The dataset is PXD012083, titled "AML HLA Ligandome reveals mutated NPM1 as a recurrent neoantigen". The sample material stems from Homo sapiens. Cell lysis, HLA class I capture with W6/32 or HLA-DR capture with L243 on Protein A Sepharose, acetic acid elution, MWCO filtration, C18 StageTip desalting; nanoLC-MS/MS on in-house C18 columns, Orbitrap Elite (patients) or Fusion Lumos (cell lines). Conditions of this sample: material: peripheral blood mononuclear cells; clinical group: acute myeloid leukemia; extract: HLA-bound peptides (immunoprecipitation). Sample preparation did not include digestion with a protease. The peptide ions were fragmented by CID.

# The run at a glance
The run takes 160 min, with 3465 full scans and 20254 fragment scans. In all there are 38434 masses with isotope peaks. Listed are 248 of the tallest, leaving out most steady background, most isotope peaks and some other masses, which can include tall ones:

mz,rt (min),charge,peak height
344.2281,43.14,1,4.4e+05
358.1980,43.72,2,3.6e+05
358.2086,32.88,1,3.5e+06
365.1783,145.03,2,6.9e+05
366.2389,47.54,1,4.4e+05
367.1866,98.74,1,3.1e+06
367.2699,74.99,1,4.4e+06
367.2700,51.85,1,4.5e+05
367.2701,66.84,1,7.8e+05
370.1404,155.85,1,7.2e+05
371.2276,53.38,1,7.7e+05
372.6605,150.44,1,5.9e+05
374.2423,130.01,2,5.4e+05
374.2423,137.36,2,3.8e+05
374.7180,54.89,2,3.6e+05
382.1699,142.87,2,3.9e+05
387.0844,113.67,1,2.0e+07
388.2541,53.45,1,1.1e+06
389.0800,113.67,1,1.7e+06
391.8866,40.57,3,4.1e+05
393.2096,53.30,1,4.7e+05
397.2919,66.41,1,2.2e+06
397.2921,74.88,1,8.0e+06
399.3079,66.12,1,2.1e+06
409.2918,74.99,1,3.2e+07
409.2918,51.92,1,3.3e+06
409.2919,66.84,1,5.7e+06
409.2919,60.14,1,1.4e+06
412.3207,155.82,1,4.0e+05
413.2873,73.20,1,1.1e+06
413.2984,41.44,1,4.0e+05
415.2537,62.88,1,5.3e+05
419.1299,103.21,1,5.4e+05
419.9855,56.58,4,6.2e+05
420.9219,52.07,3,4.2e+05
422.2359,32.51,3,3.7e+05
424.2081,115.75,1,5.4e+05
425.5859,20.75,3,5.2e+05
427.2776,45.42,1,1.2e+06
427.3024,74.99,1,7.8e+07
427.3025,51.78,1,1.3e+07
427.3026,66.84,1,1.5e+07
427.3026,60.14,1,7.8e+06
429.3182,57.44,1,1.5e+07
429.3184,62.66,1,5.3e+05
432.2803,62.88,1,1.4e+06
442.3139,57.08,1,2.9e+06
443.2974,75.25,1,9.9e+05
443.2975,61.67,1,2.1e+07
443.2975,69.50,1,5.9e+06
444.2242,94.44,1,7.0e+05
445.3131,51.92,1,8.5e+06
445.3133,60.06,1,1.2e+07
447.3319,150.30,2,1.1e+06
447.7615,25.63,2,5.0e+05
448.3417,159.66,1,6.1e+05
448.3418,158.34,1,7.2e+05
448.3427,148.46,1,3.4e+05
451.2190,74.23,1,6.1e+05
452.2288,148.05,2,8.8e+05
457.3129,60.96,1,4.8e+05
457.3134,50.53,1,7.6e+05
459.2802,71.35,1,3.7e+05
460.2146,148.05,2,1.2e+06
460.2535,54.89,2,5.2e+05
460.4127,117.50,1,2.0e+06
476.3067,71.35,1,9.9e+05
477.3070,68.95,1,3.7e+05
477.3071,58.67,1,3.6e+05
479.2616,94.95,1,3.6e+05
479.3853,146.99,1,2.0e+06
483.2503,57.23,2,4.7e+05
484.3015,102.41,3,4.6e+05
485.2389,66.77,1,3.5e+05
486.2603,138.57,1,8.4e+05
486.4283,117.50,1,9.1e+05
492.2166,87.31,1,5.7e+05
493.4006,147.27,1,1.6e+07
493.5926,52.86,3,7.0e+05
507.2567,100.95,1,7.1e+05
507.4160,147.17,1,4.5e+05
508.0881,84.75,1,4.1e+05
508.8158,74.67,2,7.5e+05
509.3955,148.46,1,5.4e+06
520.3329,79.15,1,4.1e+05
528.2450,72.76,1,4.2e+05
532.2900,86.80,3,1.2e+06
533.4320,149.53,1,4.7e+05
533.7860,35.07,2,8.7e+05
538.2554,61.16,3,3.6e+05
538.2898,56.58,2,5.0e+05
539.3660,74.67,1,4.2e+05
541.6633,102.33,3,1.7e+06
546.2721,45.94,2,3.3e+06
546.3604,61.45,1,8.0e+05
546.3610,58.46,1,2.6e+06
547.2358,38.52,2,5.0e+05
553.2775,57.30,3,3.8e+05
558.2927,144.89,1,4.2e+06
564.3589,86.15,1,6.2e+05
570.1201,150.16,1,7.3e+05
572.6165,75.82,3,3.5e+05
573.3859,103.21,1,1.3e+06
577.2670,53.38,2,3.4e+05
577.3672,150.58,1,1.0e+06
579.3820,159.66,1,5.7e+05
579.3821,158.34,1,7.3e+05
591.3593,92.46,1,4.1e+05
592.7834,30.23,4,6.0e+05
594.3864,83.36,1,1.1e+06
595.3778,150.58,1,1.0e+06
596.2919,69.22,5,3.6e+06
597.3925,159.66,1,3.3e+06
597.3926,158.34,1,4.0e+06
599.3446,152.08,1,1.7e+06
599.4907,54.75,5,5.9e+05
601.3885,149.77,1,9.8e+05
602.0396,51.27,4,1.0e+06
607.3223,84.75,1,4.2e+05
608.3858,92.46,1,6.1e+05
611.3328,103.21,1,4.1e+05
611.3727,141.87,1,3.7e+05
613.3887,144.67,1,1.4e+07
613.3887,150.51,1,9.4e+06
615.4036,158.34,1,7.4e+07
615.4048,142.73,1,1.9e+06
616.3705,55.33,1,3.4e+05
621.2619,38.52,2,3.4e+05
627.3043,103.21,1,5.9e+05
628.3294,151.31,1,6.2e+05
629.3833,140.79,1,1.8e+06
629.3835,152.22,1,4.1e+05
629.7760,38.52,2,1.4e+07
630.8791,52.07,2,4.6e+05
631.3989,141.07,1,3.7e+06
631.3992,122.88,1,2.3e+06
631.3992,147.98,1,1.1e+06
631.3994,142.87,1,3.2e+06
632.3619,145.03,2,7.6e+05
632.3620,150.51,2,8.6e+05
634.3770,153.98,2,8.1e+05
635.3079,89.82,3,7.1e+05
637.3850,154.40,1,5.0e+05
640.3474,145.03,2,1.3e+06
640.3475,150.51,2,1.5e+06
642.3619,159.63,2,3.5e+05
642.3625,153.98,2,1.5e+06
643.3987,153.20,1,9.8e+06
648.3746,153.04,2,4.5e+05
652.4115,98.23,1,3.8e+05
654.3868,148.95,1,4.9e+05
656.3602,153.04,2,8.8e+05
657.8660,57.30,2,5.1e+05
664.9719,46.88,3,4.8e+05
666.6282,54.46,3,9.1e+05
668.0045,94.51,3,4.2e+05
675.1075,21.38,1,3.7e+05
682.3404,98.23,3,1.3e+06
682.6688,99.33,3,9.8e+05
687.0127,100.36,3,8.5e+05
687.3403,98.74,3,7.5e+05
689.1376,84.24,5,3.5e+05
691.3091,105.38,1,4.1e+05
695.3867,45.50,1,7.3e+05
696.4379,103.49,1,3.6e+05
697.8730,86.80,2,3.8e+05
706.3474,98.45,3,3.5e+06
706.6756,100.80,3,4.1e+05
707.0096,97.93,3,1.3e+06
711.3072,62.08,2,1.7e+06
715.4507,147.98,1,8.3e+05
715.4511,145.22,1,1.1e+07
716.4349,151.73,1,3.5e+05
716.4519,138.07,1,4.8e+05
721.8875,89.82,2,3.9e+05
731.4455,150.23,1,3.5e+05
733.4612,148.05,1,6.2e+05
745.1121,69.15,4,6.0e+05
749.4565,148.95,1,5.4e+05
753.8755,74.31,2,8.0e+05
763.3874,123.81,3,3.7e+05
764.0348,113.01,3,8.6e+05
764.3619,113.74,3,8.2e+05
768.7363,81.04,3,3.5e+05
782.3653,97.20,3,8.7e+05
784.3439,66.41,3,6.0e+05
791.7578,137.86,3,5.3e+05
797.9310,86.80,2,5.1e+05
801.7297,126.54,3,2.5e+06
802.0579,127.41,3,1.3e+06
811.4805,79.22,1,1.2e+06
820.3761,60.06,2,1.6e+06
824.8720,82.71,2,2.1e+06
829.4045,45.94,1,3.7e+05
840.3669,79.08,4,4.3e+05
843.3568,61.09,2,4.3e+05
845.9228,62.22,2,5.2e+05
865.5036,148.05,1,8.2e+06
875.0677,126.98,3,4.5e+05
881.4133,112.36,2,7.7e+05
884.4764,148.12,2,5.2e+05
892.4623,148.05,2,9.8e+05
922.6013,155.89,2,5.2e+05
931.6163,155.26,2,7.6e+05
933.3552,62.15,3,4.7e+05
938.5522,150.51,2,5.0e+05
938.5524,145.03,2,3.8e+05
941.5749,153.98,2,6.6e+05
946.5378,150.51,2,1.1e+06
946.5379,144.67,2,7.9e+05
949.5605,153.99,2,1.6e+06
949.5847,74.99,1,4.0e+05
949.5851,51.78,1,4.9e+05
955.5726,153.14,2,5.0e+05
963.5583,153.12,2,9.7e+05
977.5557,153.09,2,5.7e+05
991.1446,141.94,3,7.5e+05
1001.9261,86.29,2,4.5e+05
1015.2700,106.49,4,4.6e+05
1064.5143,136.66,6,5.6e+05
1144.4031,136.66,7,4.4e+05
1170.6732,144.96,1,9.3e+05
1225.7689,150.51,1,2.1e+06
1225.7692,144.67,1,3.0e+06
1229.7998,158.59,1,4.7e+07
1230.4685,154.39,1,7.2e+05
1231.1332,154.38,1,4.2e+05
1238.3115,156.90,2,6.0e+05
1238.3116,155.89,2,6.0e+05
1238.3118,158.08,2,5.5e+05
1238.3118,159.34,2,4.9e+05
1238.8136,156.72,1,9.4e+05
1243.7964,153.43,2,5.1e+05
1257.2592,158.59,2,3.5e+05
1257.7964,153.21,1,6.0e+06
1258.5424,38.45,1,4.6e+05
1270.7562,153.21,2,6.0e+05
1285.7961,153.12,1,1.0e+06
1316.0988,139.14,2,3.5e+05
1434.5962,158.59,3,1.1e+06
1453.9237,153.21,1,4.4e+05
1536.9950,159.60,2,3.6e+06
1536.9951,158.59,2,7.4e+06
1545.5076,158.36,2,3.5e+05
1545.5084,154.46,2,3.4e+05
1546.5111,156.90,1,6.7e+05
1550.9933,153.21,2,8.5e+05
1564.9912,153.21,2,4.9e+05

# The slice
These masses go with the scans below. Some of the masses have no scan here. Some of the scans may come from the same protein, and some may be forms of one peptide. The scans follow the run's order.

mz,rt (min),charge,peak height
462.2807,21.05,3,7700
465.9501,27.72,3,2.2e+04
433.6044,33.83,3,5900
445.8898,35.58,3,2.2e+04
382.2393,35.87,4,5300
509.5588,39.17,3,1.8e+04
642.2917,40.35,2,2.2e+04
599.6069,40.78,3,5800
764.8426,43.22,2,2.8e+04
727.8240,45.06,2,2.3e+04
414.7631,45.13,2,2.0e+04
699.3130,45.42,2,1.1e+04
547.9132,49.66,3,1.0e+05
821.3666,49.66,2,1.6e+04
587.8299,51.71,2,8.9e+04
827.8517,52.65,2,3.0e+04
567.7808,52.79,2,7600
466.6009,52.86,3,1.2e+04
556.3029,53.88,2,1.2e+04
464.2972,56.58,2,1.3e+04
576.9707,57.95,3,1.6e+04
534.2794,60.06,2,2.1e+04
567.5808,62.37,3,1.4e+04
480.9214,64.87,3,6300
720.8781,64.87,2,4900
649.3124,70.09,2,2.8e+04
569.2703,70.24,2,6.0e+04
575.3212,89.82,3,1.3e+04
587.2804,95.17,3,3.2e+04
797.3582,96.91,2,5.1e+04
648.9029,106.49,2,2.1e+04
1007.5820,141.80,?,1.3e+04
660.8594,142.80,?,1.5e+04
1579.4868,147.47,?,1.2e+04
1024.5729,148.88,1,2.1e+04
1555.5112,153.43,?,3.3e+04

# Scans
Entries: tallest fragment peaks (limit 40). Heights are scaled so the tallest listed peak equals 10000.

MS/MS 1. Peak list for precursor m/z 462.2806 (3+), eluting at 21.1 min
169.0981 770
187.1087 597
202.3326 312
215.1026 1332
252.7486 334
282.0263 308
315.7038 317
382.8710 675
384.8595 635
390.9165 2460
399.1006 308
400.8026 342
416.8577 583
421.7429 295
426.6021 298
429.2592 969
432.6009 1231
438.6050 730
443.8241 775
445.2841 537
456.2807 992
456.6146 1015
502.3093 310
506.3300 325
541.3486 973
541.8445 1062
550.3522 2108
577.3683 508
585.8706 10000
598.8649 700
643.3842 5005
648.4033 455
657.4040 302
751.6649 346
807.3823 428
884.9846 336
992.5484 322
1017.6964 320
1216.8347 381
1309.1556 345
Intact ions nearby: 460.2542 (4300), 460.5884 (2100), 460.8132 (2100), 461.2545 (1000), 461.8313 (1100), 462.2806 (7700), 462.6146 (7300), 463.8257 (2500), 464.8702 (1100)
Hits:
  VDAGGKVKKGNLKA	very likely
Assigned peaks: a2 187.1087, b2 215.1026, y6(2+) 315.7038, y12(3+) 390.9165, y13(3+) 429.2592, y4 445.2841, parent-H2O(3+) 456.2807, parent-H2O(3+) isotope 456.6146, y11-NH3(2+) 541.8445, y11(2+) 550.3522, y12(2+) 585.8706, y13(2+) 643.3842, b13(2+) 648.4033

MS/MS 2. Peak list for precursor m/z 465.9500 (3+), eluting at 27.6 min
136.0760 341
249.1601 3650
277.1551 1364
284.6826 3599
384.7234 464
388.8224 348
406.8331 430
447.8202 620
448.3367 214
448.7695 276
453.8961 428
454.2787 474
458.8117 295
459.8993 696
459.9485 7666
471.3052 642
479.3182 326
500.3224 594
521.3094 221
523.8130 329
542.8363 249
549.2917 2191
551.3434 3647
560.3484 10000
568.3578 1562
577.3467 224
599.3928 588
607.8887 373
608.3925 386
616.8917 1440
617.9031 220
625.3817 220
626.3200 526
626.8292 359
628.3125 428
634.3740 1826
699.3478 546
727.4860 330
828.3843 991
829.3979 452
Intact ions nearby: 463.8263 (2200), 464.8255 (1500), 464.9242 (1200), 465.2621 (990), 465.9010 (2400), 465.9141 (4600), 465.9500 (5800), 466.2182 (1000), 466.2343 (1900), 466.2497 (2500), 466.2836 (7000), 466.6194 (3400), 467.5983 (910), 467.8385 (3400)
Hits:
  YLYTKKVGKAPK	very likely
Assigned peaks: Imm-Y 136.0760, a2 249.1601, b2 277.1551, b7(2+) 448.7695, parent-H2O(3+) 459.9485, y5 500.3224, int. YTKK 521.3094, y10-H2O(2+) 551.3434, y10(2+) 560.3484, y6 599.3928, y11-H2O(2+) 607.8887, y11-H2O(2+) isotope 608.3925, y11(2+) 616.8917, y7 727.4860

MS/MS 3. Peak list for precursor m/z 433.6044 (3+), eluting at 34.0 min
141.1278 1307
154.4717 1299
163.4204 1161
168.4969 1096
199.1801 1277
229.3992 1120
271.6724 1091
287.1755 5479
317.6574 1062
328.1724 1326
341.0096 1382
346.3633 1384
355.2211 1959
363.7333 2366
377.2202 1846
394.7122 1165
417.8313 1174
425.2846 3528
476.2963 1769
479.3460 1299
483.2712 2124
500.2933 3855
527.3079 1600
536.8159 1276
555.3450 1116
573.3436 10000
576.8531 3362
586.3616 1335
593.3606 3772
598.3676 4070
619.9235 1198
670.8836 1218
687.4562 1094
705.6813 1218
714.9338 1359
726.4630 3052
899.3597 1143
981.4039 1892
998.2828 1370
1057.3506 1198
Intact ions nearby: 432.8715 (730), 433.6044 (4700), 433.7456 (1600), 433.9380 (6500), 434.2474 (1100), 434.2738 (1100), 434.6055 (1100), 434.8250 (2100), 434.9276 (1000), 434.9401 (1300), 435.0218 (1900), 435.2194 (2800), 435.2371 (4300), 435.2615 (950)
Hits:
  ILRSQKPVMVK	near certain
Assigned peaks: a2 199.1801, y5(2+) 287.1755, b6-NH3(2+) 355.2211, b6(2+) 363.7333, y3 377.2202, y4 476.2963, int. RSQK 500.2933, b9(2+) 527.3079, y9(2+) 536.8159, y5 573.3436, b10(2+) 576.8531, y10(2+) 593.3606, b5 598.3676, b6 726.4630

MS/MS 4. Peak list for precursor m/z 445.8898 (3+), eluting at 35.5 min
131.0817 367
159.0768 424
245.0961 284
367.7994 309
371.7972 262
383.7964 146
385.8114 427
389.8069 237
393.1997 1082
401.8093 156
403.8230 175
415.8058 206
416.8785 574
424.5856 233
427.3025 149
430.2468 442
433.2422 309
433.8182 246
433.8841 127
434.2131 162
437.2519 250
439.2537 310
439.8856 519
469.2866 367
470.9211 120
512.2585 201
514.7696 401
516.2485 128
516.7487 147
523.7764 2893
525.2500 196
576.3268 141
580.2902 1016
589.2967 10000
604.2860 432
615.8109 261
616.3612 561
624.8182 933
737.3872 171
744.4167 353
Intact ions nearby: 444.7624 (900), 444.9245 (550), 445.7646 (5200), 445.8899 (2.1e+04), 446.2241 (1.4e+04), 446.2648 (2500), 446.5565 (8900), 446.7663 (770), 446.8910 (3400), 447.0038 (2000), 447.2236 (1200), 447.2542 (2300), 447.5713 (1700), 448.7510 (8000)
Hits:
  SAMYSRKAMYK	very likely
Assigned peaks: a2 131.0817, b2 159.0768, y9(3+) 393.1997, y10(3+) 416.8785, y7-H2O(2+) 433.2422, parent-H2O(3+) 439.8856, y4 512.2585, y8-H2O(2+) 514.7696, y8(2+) 523.7764, y9-H2O(2+) 580.2902, y9(2+) 589.2967, y10-H2O(2+) 615.8109, y10(2+) 624.8182

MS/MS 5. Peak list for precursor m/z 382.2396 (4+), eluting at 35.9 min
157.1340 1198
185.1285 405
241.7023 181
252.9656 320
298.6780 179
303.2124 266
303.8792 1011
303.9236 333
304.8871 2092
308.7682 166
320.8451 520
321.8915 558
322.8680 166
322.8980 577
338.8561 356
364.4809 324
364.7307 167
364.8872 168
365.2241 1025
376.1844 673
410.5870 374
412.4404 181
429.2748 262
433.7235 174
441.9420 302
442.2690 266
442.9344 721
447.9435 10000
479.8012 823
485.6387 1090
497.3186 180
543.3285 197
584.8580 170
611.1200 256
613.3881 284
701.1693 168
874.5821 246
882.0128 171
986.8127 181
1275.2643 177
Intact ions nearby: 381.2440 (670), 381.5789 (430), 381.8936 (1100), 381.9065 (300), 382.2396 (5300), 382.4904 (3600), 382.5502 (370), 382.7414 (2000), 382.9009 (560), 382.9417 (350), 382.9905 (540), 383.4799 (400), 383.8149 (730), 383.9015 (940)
Hits:
  AILRSQKPVMVKR	very likely
Assigned peaks: a2 157.1340, b2 185.1285, y2 303.2124, y12(4+) 364.4809, y12(4+) isotope 364.7307, y6(2+) 365.2241, y7(2+) 429.2748, y11(3+) 447.9435, y12(3+) 485.6387, b9(2+) 497.3186

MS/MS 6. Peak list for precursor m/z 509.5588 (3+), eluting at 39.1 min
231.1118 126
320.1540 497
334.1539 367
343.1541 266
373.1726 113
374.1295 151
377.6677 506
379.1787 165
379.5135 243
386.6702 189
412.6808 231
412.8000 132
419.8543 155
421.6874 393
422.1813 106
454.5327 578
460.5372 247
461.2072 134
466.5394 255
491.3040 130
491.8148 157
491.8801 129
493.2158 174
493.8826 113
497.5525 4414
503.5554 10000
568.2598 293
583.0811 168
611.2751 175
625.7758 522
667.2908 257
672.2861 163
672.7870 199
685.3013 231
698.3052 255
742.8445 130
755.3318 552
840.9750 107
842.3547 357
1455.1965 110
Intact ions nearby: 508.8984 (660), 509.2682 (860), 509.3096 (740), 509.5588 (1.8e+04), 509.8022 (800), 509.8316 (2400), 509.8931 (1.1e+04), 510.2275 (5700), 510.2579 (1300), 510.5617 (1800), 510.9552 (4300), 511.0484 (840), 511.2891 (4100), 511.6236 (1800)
Hits:
  EFDRHSGSDRSSF	near certain
Assigned peaks: b5(2+) 343.1541, b3-H2O 374.1295, b6-H2O(2+) 377.6677, y10(3+) 379.1787, b6(2+) 386.6702, y8-H2O(2+) 412.6808, y8(2+) 421.6874, y12(3+) 466.5394, parent-H2O(3+) 503.5554, y10(2+) 568.2598, y5 611.2751, y11(2+) 625.7758, b5-H2O 667.2908, b12-H2O(2+) 672.2861, b12-H2O(2+) isotope 672.7870, b5 685.3013, y6 698.3052, y7 755.3318, y8 842.3547

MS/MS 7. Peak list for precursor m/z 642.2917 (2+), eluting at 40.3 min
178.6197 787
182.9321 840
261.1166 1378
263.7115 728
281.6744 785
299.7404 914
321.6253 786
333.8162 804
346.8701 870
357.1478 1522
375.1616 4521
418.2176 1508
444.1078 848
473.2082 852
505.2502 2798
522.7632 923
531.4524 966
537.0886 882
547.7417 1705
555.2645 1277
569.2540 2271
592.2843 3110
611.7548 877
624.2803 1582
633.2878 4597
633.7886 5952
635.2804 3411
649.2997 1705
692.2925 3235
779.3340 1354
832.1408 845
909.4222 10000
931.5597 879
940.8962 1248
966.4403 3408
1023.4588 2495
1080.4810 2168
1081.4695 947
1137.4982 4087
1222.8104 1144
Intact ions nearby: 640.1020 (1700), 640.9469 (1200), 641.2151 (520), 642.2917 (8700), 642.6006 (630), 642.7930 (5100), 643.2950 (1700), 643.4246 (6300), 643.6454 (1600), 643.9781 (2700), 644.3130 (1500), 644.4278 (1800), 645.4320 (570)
Hits:
  FGGRSSGPYGGGGQ	near certain
Assigned peaks: y3 261.1166, y5 375.1616, b4 418.2176, b5 505.2502, b13(2+) 569.2540, b6 592.2843, parent-H2O(2+) 633.2878, parent-NH3(2+) 633.7886, y7 635.2804, b7 649.2997, y8 692.2925, y9 779.3340, b9 909.4222, b10 966.4403, b11 1023.4588, b12 1080.4810, b13 1137.4982

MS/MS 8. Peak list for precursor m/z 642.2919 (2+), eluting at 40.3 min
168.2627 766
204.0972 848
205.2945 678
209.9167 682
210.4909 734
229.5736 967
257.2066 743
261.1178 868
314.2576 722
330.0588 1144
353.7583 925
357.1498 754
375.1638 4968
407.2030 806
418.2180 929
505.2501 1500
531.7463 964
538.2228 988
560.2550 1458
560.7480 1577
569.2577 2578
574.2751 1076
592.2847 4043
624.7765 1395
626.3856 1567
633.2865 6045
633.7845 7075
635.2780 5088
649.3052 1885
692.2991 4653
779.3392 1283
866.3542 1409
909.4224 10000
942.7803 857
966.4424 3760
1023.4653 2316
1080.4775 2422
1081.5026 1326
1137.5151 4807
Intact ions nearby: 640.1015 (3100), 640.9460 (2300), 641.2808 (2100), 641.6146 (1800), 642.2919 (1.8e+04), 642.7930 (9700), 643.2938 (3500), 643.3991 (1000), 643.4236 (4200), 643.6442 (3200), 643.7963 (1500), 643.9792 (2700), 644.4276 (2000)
Same precursor as scan 7 and at about the same time. Shared peaks include that scan's b12, b13, b13(2+), y3, y5, y7, y8 and y9.
Hits:
  FGGRSSGPYGGGGQ	near certain
Assigned peaks: y2 204.0972, y3 261.1178, y5 375.1638, b4 418.2180, b5 505.2501, b12-H2O(2+) 531.7463, y6 538.2228, b13-H2O(2+) 560.2550, b13-NH3(2+) 560.7480, b13(2+) 569.2577, b6-H2O 574.2751, b6 592.2847, parent-H2O(2+) 633.2865, parent-NH3(2+) 633.7845, y7 635.2780, b7 649.3052, y8 692.2991, y9 779.3392, y10 866.3542, b9 909.4224, b10 966.4424, b11 1023.4653, b12 1080.4775, b13 1137.5151

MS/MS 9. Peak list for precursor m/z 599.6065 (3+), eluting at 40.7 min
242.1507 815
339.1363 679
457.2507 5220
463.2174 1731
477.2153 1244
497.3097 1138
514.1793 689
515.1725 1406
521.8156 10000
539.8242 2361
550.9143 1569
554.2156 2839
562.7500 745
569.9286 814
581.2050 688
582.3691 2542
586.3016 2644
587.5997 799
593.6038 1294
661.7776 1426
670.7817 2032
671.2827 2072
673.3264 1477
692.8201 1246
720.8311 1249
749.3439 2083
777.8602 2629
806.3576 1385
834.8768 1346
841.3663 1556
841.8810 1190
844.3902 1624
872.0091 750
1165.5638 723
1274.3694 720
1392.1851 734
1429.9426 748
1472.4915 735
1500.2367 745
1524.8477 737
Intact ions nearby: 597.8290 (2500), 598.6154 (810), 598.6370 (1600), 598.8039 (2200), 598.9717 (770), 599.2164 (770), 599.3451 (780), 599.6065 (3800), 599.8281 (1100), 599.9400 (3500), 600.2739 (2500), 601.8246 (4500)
Hits:
  AGGGGGGGRYYGGGSEGGRAP	near certain
Assigned peaks: b6-H2O 339.1363, y5 457.2507, b11(2+) 477.2153, b14(2+) 562.7500, y6 586.3016, parent-H2O(3+) 593.6038, b16-H2O(2+) 661.7776, b16(2+) 670.7817, b16(2+) isotope 671.2827, y7 673.3264, y15(2+) 720.8311, y16(2+) 749.3439, y17(2+) 777.8602, y18(2+) 806.3576, y19(2+) 834.8768, b20(2+) 841.3663, y10 844.3902

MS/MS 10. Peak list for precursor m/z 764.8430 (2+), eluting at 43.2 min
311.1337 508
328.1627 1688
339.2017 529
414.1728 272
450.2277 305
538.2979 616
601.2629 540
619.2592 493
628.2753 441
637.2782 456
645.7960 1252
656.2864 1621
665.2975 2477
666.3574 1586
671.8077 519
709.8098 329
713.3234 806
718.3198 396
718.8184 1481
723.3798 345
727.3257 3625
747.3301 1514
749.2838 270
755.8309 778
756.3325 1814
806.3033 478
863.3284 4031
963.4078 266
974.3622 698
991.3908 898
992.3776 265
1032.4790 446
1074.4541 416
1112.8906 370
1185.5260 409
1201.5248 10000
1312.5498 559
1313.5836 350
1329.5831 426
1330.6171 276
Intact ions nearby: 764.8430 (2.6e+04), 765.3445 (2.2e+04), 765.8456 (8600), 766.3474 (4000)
Hits:
  AQQPLQGGDHSGNYG	near certain
Assigned peaks: b3-NH3 311.1337, b3 328.1627, int. QPL 339.2017, b5 538.2979, y12(2+) 601.2629, b13-NH3(2+) 637.2782, b13(2+) 645.7960, y13-H2O(2+) 656.2864, y13(2+) 665.2975, b6 666.3574, b14-H2O(2+) 718.3198, b14-NH3(2+) 718.8184, b7 723.3798, b14(2+) 727.3257, y7 749.2838, parent-H2O(2+) 755.8309, parent-NH3(2+) 756.3325, y8 806.3033, y9 863.3284, y10-NH3 974.3622, y10 991.3908, b10 1032.4790, y12 1201.5248, y13-NH3 1312.5498, y13 1329.5831

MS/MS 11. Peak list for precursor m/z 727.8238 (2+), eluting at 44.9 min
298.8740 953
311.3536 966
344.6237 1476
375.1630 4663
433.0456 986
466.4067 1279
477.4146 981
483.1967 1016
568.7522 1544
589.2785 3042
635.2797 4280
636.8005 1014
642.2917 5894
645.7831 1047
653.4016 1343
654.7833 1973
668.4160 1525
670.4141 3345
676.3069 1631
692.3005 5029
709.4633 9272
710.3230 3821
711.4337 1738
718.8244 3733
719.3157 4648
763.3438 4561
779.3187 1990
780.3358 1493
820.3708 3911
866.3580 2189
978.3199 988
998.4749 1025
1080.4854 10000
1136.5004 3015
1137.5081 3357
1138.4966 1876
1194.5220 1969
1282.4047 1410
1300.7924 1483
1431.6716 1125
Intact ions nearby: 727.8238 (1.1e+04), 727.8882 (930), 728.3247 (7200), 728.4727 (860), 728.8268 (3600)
Relative to scan 8, this peptide measures about 171.06 Da heavier. The peaks in common include scan 8's y5, y7, y8 and y10. Moved by the same mass: scan 8's b4 to 589.2785 (b6 here), b5 to 676.3069 (b7 here), b6 to 763.3438 (b8 here), b7 to 820.3708 (b9 here), b9 to 1080.4854 (b11 here).
Hits:
  GNFGGRSSGPYGGGGQ	near certain
Assigned peaks: y5 375.1630, y13(2+) 568.7522, b6 589.2785, y7 635.2797, y14(2+) 642.2917, b15-H2O(2+) 645.7831, b15(2+) 654.7833, b7 676.3069, y8 692.3005, parent-H2O(2+) 718.8244, parent-NH3(2+) 719.3157, b8 763.3438, y9 779.3187, b9 820.3708, y10 866.3580, b11 1080.4854, y13 1136.5004, b12 1137.5081, b13 1194.5220

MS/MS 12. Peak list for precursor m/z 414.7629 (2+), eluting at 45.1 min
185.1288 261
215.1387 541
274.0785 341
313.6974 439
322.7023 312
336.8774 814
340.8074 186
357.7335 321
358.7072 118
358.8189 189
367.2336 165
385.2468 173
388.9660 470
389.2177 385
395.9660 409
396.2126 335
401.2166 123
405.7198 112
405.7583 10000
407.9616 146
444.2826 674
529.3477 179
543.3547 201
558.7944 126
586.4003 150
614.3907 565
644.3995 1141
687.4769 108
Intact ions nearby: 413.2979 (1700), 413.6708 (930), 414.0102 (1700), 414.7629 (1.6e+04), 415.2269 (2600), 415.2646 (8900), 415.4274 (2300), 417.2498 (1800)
Hits:
  LATVTKPV	very likely
Assigned peaks: b2 185.1288, y2 215.1387, y6-H2O(2+) 313.6974, y6(2+) 322.7023, b4-H2O 367.2336, b4 385.2468, parent-H2O(2+) 405.7583, y4 444.2826, y5 543.3547, b6 614.3907, y6 644.3995

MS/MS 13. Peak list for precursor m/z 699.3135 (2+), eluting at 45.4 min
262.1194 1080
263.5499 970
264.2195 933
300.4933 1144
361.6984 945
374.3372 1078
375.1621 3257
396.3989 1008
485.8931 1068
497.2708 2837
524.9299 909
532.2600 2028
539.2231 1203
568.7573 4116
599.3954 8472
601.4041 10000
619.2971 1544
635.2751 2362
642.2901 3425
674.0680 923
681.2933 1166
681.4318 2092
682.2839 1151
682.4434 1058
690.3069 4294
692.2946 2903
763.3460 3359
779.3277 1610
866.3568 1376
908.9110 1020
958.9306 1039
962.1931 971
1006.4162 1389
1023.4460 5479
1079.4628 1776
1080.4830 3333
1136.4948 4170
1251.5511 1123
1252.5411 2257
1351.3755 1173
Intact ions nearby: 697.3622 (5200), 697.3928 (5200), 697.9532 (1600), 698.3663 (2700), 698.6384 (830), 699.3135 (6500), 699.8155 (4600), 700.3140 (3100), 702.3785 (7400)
Relative to scan 11, the neutral mass is about 57.02 Da lighter. Shared peaks include that scan's y5, y7, y8, y9, y10, y13, y13(2+) and y14(2+). Moved by the same mass: scan 11's b6 to 532.2600 (b5 here), b7 to 619.2971 (b6 here), b9 to 763.3460 (b8 here), b11 to 1023.4460 (b10 here), b12 to 1080.4830 (b11 here).
Hits:
  NFGGRSSGPYGGGGQ	near certain
Assigned peaks: b2 262.1194, y5 375.1621, b5 532.2600, y13(2+) 568.7573, b6 619.2971, y7 635.2751, y14(2+) 642.2901, parent-H2O(2+) 690.3069, y8 692.2946, b8 763.3460, y9 779.3277, y10 866.3568, b10 1023.4460, b11 1080.4830, y13 1136.4948, b14 1251.5511

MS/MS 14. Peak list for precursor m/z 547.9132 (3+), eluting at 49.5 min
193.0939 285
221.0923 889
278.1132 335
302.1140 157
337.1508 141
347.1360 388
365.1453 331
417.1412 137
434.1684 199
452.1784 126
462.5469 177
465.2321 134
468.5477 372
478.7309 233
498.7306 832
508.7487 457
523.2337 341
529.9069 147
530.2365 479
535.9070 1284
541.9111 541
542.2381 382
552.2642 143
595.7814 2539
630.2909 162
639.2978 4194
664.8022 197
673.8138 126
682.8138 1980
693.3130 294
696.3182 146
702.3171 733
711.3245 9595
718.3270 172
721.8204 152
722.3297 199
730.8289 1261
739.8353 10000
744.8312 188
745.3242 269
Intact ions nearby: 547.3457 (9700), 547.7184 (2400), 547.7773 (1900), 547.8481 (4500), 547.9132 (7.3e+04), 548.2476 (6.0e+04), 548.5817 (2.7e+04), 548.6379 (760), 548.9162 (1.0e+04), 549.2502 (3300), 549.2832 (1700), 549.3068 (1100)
Hits:
  YGGSSSSSSYGSGRRF	near certain
Assigned peaks: b2 221.0923, b3 278.1132, a4 337.1508, b4-H2O 347.1360, b4 365.1453, b5-H2O 434.1684, b5 452.1784, y8(2+) 465.2321, y9(2+) 508.7487, parent-H2O(3+) 541.9111, parent-NH3(3+) 542.2381, y10(2+) 552.2642, y11(2+) 595.7814, y12-H2O(2+) 630.2909, y12(2+) 639.2978, y13-H2O(2+) 673.8138, y13(2+) 682.8138, y14-H2O(2+) 702.3171, y14(2+) 711.3245, y15-H2O(2+) 730.8289, y15(2+) 739.8353

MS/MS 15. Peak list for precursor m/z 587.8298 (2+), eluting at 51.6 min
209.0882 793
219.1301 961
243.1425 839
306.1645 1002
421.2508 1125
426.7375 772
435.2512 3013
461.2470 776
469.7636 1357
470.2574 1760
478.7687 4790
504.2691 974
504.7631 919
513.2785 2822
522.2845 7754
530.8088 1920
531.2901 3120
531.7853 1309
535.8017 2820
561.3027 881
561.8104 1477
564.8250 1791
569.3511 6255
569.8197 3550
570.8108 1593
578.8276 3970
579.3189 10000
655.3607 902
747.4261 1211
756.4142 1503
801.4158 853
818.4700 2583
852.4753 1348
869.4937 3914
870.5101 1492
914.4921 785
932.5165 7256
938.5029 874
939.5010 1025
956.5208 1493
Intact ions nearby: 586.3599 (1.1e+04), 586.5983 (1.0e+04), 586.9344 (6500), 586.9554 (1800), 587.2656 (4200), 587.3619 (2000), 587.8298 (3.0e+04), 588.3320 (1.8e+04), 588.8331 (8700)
Hits:
  NKNARATLSSI	near certain
Assigned peaks: y2 219.1301, b2 243.1425, y3 306.1645, b8-NH3(2+) 426.7375, b8(2+) 435.2512, b9-H2O(2+) 469.7636, b9-NH3(2+) 470.2574, b9(2+) 478.7687, b10-H2O(2+) 513.2785, b10(2+) 522.2845, y10(2+) 530.8088, parent-H2O(2+) 578.8276, parent-NH3(2+) 579.3189, b6 655.3607, y7 747.4261, b7 756.4142, y8 818.4700, b8-NH3 852.4753, b8 869.4937, y9-H2O 914.4921, y9 932.5165, b9-H2O 938.5029, b9-NH3 939.5010, b9 956.5208

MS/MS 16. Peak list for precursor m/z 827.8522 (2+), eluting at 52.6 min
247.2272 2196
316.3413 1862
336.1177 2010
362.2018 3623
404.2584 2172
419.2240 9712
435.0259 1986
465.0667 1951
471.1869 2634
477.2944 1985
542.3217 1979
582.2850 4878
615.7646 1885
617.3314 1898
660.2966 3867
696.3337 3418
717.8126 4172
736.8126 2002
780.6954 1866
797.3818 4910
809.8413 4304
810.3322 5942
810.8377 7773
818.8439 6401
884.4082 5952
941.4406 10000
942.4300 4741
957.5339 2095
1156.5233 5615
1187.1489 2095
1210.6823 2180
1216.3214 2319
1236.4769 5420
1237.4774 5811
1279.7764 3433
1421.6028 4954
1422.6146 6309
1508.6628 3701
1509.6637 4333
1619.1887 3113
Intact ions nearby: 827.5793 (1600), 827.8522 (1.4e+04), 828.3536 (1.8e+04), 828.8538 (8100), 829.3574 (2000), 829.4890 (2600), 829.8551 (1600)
Hits:
  GYDYSQGSTNYGKSQ	near certain
Assigned peaks: b3 336.1177, y3 362.2018, y4 419.2240, y5 582.2850, y12(2+) 660.2966, y6 696.3337, y13(2+) 717.8126, y7 797.3818, parent-H2O(2+) 818.8439, y8 884.4082, y9 941.4406, y11 1156.5233, b11 1236.4769, b11 isotope 1237.4774, b13 1421.6028, b13 isotope 1422.6146

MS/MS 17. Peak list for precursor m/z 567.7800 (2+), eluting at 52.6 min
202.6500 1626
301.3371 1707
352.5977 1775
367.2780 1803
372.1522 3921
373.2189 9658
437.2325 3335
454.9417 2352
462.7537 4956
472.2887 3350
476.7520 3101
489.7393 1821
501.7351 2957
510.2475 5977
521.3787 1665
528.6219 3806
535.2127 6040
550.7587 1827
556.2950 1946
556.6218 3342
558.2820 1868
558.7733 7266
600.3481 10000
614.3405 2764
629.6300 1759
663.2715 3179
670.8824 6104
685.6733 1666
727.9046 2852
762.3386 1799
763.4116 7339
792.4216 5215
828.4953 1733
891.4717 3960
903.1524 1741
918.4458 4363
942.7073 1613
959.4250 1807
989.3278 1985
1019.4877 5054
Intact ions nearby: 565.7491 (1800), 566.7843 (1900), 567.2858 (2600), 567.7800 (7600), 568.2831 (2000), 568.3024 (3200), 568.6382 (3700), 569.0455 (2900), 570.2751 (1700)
Hits:
  NEQYGAVRTP	near certain
Assigned peaks: b3 372.1522, y3 373.2189, y8-H2O(2+) 437.2325, y4 472.2887, b9-NH3(2+) 501.7351, b9(2+) 510.2475, b4 535.2127, parent-H2O(2+) 558.7733, y6 600.3481, b6 663.2715, b7 762.3386, y7 763.4116, y8 891.4717, b8 918.4458, b9 1019.4877

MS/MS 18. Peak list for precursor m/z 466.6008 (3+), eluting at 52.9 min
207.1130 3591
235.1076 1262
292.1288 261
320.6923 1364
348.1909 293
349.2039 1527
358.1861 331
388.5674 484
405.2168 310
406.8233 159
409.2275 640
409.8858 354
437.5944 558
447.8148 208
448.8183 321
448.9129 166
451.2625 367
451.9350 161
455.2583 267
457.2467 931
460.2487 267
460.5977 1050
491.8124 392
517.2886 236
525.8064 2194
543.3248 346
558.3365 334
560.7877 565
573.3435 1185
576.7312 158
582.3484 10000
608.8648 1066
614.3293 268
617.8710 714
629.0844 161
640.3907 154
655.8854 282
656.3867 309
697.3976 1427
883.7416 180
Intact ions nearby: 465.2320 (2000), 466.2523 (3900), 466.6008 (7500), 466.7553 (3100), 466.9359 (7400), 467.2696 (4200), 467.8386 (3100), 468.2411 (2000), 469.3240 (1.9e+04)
Hits:
  SFLIKRNKQTY	near certain
Assigned peaks: a2 207.1130, b2 235.1076, b3 348.1909, y9(3+) 388.5674, y6(2+) 405.2168, y10(3+) 437.5944, parent-H2O(3+) 460.5977, y8-NH3(2+) 517.2886, y8(2+) 525.8064, b9(2+) 558.3365, y9-H2O(2+) 573.3435, y9(2+) 582.3484, b10(2+) 608.8648, y10(2+) 655.8854, y10(2+) isotope 656.3867

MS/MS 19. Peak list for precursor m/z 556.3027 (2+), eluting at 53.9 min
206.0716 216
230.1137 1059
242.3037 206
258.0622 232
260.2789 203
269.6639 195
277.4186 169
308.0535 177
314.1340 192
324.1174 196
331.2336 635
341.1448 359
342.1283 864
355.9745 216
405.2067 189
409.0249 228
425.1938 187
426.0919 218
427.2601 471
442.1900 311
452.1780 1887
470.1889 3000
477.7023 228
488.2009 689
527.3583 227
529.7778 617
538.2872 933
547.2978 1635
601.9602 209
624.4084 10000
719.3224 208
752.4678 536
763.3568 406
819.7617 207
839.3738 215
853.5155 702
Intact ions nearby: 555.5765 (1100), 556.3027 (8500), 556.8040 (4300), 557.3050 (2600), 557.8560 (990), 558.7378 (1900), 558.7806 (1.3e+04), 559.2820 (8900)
Hits:
  EETQPPVALK	near certain
Assigned peaks: int. TQ 230.1137, y3 331.2336, b3-H2O 342.1283, y8(2+) 427.2601, b4-H2O 470.1889, b4 488.2009, y5 527.3583, parent-H2O(2+) 547.2978, y6 624.4084, y7 752.4678, b7-H2O 763.3568, y8 853.5155

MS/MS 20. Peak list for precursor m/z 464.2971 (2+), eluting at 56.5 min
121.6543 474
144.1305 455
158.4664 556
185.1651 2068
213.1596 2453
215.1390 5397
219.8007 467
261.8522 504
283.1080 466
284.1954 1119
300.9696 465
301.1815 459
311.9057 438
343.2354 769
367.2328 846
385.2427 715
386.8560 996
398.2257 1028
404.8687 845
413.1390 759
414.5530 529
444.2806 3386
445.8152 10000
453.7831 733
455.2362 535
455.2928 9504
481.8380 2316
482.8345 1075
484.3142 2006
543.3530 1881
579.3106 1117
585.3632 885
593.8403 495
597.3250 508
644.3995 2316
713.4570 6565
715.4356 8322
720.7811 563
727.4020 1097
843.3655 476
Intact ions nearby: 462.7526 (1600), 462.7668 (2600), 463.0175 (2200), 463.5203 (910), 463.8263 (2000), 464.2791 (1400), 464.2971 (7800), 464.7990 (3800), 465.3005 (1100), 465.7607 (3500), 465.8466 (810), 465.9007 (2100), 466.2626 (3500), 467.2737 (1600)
Compared with scan 12, the neutral mass is about 99.07 Da heavier. Shared peaks include scan 12's y2, y4, y5 and y6. Moved by the same mass: scan 12's b2 to 284.1954 (b3 here), b4 to 484.3142 (b5 here), b6 to 713.4570 (b7 here).
Hits:
  VLATVTKPV	near certain
Assigned peaks: a2 185.1651, b2 213.1596, y2 215.1390, b3 284.1954, y3 343.2354, b4-H2O 367.2328, b4 385.2427, y4 444.2806, parent-H2O(2+) 455.2928, b5 484.3142, y5 543.3530, b6 585.3632, y6 644.3995, b7 713.4570, y7 715.4356

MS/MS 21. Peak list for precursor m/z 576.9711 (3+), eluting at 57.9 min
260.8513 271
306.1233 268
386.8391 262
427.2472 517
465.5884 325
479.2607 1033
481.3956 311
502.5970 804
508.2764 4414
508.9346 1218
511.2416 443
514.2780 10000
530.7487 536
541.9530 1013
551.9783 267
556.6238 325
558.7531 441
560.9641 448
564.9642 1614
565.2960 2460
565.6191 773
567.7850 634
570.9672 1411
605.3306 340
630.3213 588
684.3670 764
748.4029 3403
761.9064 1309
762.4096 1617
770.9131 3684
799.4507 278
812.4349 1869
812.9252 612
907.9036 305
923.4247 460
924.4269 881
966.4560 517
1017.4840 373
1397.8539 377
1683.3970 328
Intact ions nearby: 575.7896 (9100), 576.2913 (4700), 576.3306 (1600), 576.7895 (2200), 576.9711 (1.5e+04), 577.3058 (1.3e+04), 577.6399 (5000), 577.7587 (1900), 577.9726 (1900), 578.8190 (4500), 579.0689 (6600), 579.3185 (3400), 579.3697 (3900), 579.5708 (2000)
Hits:
  STPLAGRGLAERASQQS	very likely
Assigned peaks: b9(2+) 427.2472, y15(3+) 514.2780, parent-H2O(3+) 570.9672, b12(2+) 605.3306, y12(2+) 630.3213, b14(2+) 684.3670, b15(2+) 748.4029, y15-H2O(2+) 761.9064, y15-NH3(2+) 762.4096, y15(2+) 770.9131, b16(2+) 812.4349, y16-NH3(2+) 812.9252

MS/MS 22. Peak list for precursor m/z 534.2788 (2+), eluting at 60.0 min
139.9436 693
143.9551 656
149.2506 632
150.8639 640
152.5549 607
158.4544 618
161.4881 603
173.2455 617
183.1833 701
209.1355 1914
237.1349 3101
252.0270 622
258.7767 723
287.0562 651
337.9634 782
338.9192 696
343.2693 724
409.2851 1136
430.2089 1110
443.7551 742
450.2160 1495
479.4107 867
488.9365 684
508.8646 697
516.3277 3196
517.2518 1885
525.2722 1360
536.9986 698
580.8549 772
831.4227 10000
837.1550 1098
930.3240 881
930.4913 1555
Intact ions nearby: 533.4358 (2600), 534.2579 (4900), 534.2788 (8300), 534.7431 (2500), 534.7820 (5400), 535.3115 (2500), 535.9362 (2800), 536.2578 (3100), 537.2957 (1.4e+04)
Hits: no peptide assigned

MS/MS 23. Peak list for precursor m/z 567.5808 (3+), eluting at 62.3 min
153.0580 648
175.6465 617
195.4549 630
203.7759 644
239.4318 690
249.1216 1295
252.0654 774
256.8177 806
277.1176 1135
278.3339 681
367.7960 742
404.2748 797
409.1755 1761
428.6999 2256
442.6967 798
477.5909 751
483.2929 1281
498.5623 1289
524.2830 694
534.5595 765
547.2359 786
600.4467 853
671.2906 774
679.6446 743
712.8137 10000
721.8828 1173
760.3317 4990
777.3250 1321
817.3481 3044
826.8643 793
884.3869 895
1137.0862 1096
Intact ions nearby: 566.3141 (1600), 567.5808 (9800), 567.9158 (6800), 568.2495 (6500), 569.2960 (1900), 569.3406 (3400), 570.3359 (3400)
Hits:
  FESRSGGYGGSRDYY	very likely
Assigned peaks: a2 249.1216, b2 277.1176, y7(2+) 409.1755, b8(2+) 442.6967, y13(2+) 712.8137, y6 760.3317, y14(2+) 777.3250, y7 817.3481, b8 884.3869

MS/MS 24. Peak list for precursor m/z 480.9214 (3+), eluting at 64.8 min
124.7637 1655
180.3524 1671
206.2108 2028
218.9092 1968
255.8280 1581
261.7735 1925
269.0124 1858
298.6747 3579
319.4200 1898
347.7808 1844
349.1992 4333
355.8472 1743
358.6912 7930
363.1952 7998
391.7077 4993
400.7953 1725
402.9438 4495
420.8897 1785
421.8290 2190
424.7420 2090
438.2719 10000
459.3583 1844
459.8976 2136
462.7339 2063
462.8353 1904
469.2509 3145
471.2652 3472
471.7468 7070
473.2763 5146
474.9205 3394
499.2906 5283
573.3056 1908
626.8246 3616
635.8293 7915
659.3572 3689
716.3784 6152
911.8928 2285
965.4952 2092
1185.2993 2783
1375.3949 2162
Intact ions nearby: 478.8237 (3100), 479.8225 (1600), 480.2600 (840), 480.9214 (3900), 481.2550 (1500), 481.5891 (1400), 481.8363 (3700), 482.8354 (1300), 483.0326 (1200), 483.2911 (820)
Hits:
  GLKEAPEGWQTPK	near certain
Assigned peaks: b6(2+) 298.6747, y6(2+) 358.6912, b7(2+) 363.1952, b8(2+) 391.7077, y8-H2O(2+) 462.7339, y8(2+) 471.7468, y4 473.2763, parent-H2O(3+) 474.9205, b5 499.2906, y11-H2O(2+) 626.8246, y11(2+) 635.8293, y5 659.3572, y6 716.3784

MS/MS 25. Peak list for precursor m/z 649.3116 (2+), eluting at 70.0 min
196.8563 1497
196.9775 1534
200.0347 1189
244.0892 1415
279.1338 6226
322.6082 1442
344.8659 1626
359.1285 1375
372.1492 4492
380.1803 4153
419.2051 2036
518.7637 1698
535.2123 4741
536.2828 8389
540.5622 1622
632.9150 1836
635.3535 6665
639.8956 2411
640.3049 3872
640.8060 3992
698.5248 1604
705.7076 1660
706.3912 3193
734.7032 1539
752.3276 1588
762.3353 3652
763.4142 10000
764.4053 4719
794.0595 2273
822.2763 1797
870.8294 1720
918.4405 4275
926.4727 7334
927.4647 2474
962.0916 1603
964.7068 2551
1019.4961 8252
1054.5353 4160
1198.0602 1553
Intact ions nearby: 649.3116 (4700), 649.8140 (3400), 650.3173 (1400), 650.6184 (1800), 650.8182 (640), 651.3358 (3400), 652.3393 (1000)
Against scan 17, this peptide measures about 163.06 Da heavier. Shared peaks include scan 17's b3, b4, b7, b8 and b9. Moved by the same mass: scan 17's y3 to 536.2828 (y4 here), y4 to 635.3535 (y5 here), y6 to 763.4142 (y7 here), y7 to 926.4727 (y8 here), y8 to 1054.5353 (y9 here).
Hits:
  NEQYGAVRTPY	near certain
Assigned peaks: b2 244.0892, y2 279.1338, b3 372.1492, y3 380.1803, y9-H2O(2+) 518.7637, b4 535.2123, y4 536.2828, y5 635.3535, parent-H2O(2+) 640.3049, parent-NH3(2+) 640.8060, y6 706.3912, b7 762.3353, y7 763.4142, b8 918.4405, y8 926.4727, b9 1019.4961, y9 1054.5353

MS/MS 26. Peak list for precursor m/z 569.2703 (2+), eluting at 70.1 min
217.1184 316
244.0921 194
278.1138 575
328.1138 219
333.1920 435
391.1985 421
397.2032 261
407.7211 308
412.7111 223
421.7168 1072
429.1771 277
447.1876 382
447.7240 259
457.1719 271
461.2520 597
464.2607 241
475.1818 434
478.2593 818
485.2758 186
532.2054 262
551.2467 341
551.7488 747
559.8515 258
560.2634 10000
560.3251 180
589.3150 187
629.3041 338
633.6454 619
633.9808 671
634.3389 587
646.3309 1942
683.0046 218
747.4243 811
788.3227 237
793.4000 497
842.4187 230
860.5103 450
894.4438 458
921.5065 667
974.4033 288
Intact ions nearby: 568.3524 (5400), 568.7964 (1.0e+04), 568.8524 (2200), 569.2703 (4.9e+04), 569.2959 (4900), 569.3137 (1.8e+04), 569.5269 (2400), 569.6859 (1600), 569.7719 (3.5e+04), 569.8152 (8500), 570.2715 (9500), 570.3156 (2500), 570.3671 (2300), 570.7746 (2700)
Hits:
  QDTFGQQWK	near certain
Assigned peaks: b2 244.0921, b3-NH3 328.1138, y2 333.1920, y6(2+) 397.2032, y7(2+) 447.7240, y3 461.2520, b4-NH3 475.1818, b5-NH3 532.2054, parent-H2O(2+) 560.2634, y4 589.3150, y5-NH3 629.3041, y5 646.3309, b7-NH3 788.3227, y6 793.4000, y7 894.4438, b8-NH3 974.4033

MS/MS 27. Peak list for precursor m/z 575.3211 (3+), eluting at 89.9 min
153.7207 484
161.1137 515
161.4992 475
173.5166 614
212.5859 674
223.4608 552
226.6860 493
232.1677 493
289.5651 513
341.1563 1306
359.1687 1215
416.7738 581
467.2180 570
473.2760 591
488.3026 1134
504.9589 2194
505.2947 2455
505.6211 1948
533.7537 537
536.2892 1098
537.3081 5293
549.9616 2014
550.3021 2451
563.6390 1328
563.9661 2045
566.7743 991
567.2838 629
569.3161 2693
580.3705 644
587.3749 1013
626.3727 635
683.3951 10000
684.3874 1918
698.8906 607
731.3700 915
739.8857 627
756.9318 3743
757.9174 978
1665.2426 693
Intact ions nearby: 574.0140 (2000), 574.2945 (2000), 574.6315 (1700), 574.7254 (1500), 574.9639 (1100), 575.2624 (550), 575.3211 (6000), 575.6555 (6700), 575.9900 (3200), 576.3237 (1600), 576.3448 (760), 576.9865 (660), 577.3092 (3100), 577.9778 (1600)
Hits:
  NPFGGASHAKGIVLEKV	very likely
Assigned peaks: b3-H2O 341.1563, b3 359.1687, y4 488.3026, y16(3+) 537.3081, parent-H2O(3+) 569.3161, y5 587.3749, y12(2+) 626.3727, y14(2+) 683.3951, b15-NH3(2+) 731.3700, b15(2+) 739.8857, y15(2+) 756.9318

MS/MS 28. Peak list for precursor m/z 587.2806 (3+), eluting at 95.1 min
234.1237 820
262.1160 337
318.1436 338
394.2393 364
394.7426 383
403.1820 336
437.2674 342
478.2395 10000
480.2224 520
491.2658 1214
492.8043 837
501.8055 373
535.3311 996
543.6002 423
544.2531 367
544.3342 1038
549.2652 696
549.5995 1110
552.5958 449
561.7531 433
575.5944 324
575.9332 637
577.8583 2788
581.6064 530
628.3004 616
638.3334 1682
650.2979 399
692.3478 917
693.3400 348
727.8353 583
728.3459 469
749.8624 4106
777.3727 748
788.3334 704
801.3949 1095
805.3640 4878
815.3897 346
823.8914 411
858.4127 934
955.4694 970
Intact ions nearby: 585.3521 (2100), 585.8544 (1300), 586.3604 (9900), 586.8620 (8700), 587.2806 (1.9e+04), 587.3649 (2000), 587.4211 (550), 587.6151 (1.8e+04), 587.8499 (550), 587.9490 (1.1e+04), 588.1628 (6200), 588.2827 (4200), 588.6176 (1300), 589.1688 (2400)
Hits:
  NFDKYHPGYFGKVGM	near certain
Assigned peaks: a2 234.1237, b2 262.1160, int. PGY 318.1436, b6(2+) 403.1820, y9(2+) 478.2395, b8(2+) 480.2224, y5 491.2658, int. DKYH 544.2531, y14(3+) 549.2652, y14(3+) isotope 549.5995, b9(2+) 561.7531, parent-NH3(3+) 581.6064, y11(2+) 628.3004, y6 638.3334, b5-H2O 650.2979, y12(2+) 692.3478, y13(2+) 749.8624, b13(2+) 777.3727, b6-NH3 788.3334, y7 801.3949, b6 805.3640, y8 858.4127, y9 955.4694

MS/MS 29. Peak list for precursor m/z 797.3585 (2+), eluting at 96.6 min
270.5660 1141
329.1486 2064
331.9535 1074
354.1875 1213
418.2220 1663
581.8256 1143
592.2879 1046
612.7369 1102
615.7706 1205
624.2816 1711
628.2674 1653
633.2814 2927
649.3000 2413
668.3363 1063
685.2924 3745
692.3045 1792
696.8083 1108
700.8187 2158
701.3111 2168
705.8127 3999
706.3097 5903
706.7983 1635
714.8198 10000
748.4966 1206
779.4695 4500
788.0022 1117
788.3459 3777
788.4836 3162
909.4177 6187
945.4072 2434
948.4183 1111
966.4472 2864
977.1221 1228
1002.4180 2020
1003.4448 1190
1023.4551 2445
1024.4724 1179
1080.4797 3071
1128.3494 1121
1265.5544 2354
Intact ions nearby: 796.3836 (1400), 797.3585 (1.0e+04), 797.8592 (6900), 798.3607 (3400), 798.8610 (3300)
Against scan 8, this peptide measures about 310.13 Da heavier. The peaks in common include that scan's b4, b6, b7, b9, b10, b11 and b12. Moved by the same mass: that scan's y5 to 685.2924 (y7 here), y7 to 945.4072 (y9 here), y8 to 1002.4180 (y10 here).
Hits:
  FGGRSSGPYGGGGQYF	near certain
Assigned peaks: y2 329.1486, b4 418.2220, b6 592.2879, b14-H2O(2+) 624.2816, y6 628.2674, b14(2+) 633.2814, b7 649.3000, y7 685.2924, b15-H2O(2+) 705.8127, b15-NH3(2+) 706.3097, b15(2+) 714.8198, parent-H2O(2+) 788.3459, b9 909.4177, y9 945.4072, b10-H2O 948.4183, b10 966.4472, y10 1002.4180, b11 1023.4551, b12 1080.4797, b14 1265.5544

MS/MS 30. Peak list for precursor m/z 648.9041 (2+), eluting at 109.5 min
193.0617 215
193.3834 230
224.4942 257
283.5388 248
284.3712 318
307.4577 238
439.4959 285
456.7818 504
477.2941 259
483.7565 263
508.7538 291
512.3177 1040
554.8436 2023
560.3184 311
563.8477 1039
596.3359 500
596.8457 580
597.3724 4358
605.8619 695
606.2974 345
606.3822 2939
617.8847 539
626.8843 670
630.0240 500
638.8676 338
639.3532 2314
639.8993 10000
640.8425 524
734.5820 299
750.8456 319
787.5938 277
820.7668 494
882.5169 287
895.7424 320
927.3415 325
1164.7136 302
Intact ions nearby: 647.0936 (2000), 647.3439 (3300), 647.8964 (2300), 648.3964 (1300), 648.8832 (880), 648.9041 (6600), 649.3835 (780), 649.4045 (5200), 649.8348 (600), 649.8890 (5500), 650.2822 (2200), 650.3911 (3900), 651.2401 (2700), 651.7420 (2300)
Hits: unidentified

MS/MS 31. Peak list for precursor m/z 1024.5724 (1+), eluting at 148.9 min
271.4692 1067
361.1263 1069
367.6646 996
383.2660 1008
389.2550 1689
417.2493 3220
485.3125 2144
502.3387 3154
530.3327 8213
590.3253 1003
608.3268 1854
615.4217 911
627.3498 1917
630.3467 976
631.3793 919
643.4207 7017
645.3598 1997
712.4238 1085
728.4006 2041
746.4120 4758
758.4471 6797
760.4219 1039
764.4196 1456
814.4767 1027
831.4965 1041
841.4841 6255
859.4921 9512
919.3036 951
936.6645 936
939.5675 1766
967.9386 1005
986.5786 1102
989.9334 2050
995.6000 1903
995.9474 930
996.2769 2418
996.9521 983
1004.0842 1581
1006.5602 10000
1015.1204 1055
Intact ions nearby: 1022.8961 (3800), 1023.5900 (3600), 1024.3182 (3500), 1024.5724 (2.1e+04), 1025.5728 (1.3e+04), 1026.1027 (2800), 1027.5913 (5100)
Hits:
  IFGVIIDTF	likely
  VIGFLDTFL	long shot
Different peptides fit this precursor.
Assigned peaks, assuming the first: int. GVII 383.2660, a4 389.2550, b4 417.2493, a5 502.3387, b5 530.3327, y5 608.3268, a6 615.4217, b6 643.4207, y7-H2O 746.4120, b7 758.4471, y7 764.4196, a8 831.4965, b8-H2O 841.4841, b8 859.4921, parent-H2O 1006.5602

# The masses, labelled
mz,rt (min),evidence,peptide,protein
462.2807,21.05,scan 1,VDAGGKVKKGNLKA,RPL6
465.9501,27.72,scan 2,YLYTKKVGKAPK,RPL34
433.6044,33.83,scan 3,ILRSQKPVMVK,RPL28
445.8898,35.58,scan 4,SAMYSRKAMYK,RPL6
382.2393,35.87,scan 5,AILRSQKPVMVKR,RPL28
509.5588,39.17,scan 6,EFDRHSGSDRSSF,SERBP1
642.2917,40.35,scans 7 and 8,FGGRSSGPYGGGGQ,HNRNPA1 (or a close relative)
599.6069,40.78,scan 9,AGGGGGGGRYYGGGSEGGRAP,HNRNPL
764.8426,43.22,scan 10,AQQPLQGGDHSGNYG,SYNCRIP
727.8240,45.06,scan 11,GNFGGRSSGPYGGGGQ,HNRNPA1 (or a close relative)
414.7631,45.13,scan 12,LATVTKPV,RPL6
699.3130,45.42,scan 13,NFGGRSSGPYGGGGQ,HNRNPA1 (or a close relative)
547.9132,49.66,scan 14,YGGSSSSSSYGSGRRF,HNRNPA1 (or a close relative)
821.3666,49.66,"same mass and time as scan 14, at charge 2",YGGSSSSSSYGSGRRF,HNRNPA1 (or a close relative)
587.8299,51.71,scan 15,NKNARATLSSI,RPL28
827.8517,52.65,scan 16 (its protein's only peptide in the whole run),GYDYSQGSTNYGKSQ,HNRNPAB (rests on one peptide)
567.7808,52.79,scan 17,NEQYGAVRTP,RBM4 (or a close relative)
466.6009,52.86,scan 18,SFLIKRNKQTY,RPL28
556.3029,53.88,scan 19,EETQPPVALK,SERBP1
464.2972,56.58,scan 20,VLATVTKPV,RPL6
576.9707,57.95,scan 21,STPLAGRGLAERASQQS,PML
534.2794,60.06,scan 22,unassigned,-
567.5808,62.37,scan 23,FESRSGGYGGSRDYY,CIRBP
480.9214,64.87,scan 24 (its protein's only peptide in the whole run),GLKEAPEGWQTPK,AURKAIP1 (rests on one peptide)
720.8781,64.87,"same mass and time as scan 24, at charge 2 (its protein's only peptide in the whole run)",GLKEAPEGWQTPK,AURKAIP1 (rests on one peptide)
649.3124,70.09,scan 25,NEQYGAVRTPY,RBM4 (or a close relative)
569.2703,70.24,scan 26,QDTFGQQWK,SYNCRIP
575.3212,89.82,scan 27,NPFGGASHAKGIVLEKV,RPS23
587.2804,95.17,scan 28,NFDKYHPGYFGKVGM,RPL27A
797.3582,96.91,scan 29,FGGRSSGPYGGGGQYF,HNRNPA1 (or a close relative)
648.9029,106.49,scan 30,unassigned,-
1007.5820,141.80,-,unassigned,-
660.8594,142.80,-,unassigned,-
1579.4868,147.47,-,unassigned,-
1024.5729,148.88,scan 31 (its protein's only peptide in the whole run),IFGVIIDTF (uncertain),"ITPR1 (or a close relative), if the peptide is right (rests on one peptide)"
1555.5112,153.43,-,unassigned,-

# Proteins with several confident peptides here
- Scans 1, 4, 12 and 20: 4 peptides of Large ribosomal subunit protein eL6 (RPL6, Q02878). These scans cover residues 21-34, 60-70 and 88-96 of its 288 residues.
- Scans 3, 5, 15 and 18: 4 peptides of Large ribosomal subunit protein eL28 (RPL28, P46779). These scans cover residues 15-25, 83-93 and 116-128 of its 137 residues.
- Scans 6 and 19: 2 peptides of SERPINE1 mRNA-binding protein 1 (SERBP1, Q8NC51). These scans cover residues 93-102 and 192-204 of its 408 residues.
- Scans 7, 8, 11, 13, 14 and 29: 5 peptides of Heterogeneous nuclear ribonucleoprotein A1 (HNRNPA1, P09651). These scans cover residues 331-348 and 357-372 of its 372 residues. Each could also come from a close relative.
- Scans 10 and 26: 2 peptides of Heterogeneous nuclear ribonucleoprotein Q (SYNCRIP, O60506). These scans cover residues 591-605 and 615-623 of its 623 residues.
- Scans 17 and 25: 2 peptides of RNA-binding protein 4 (RBM4, Q9BWF3). These scans cover residues 191-201 of its 364 residues. Each could also come from a close relative.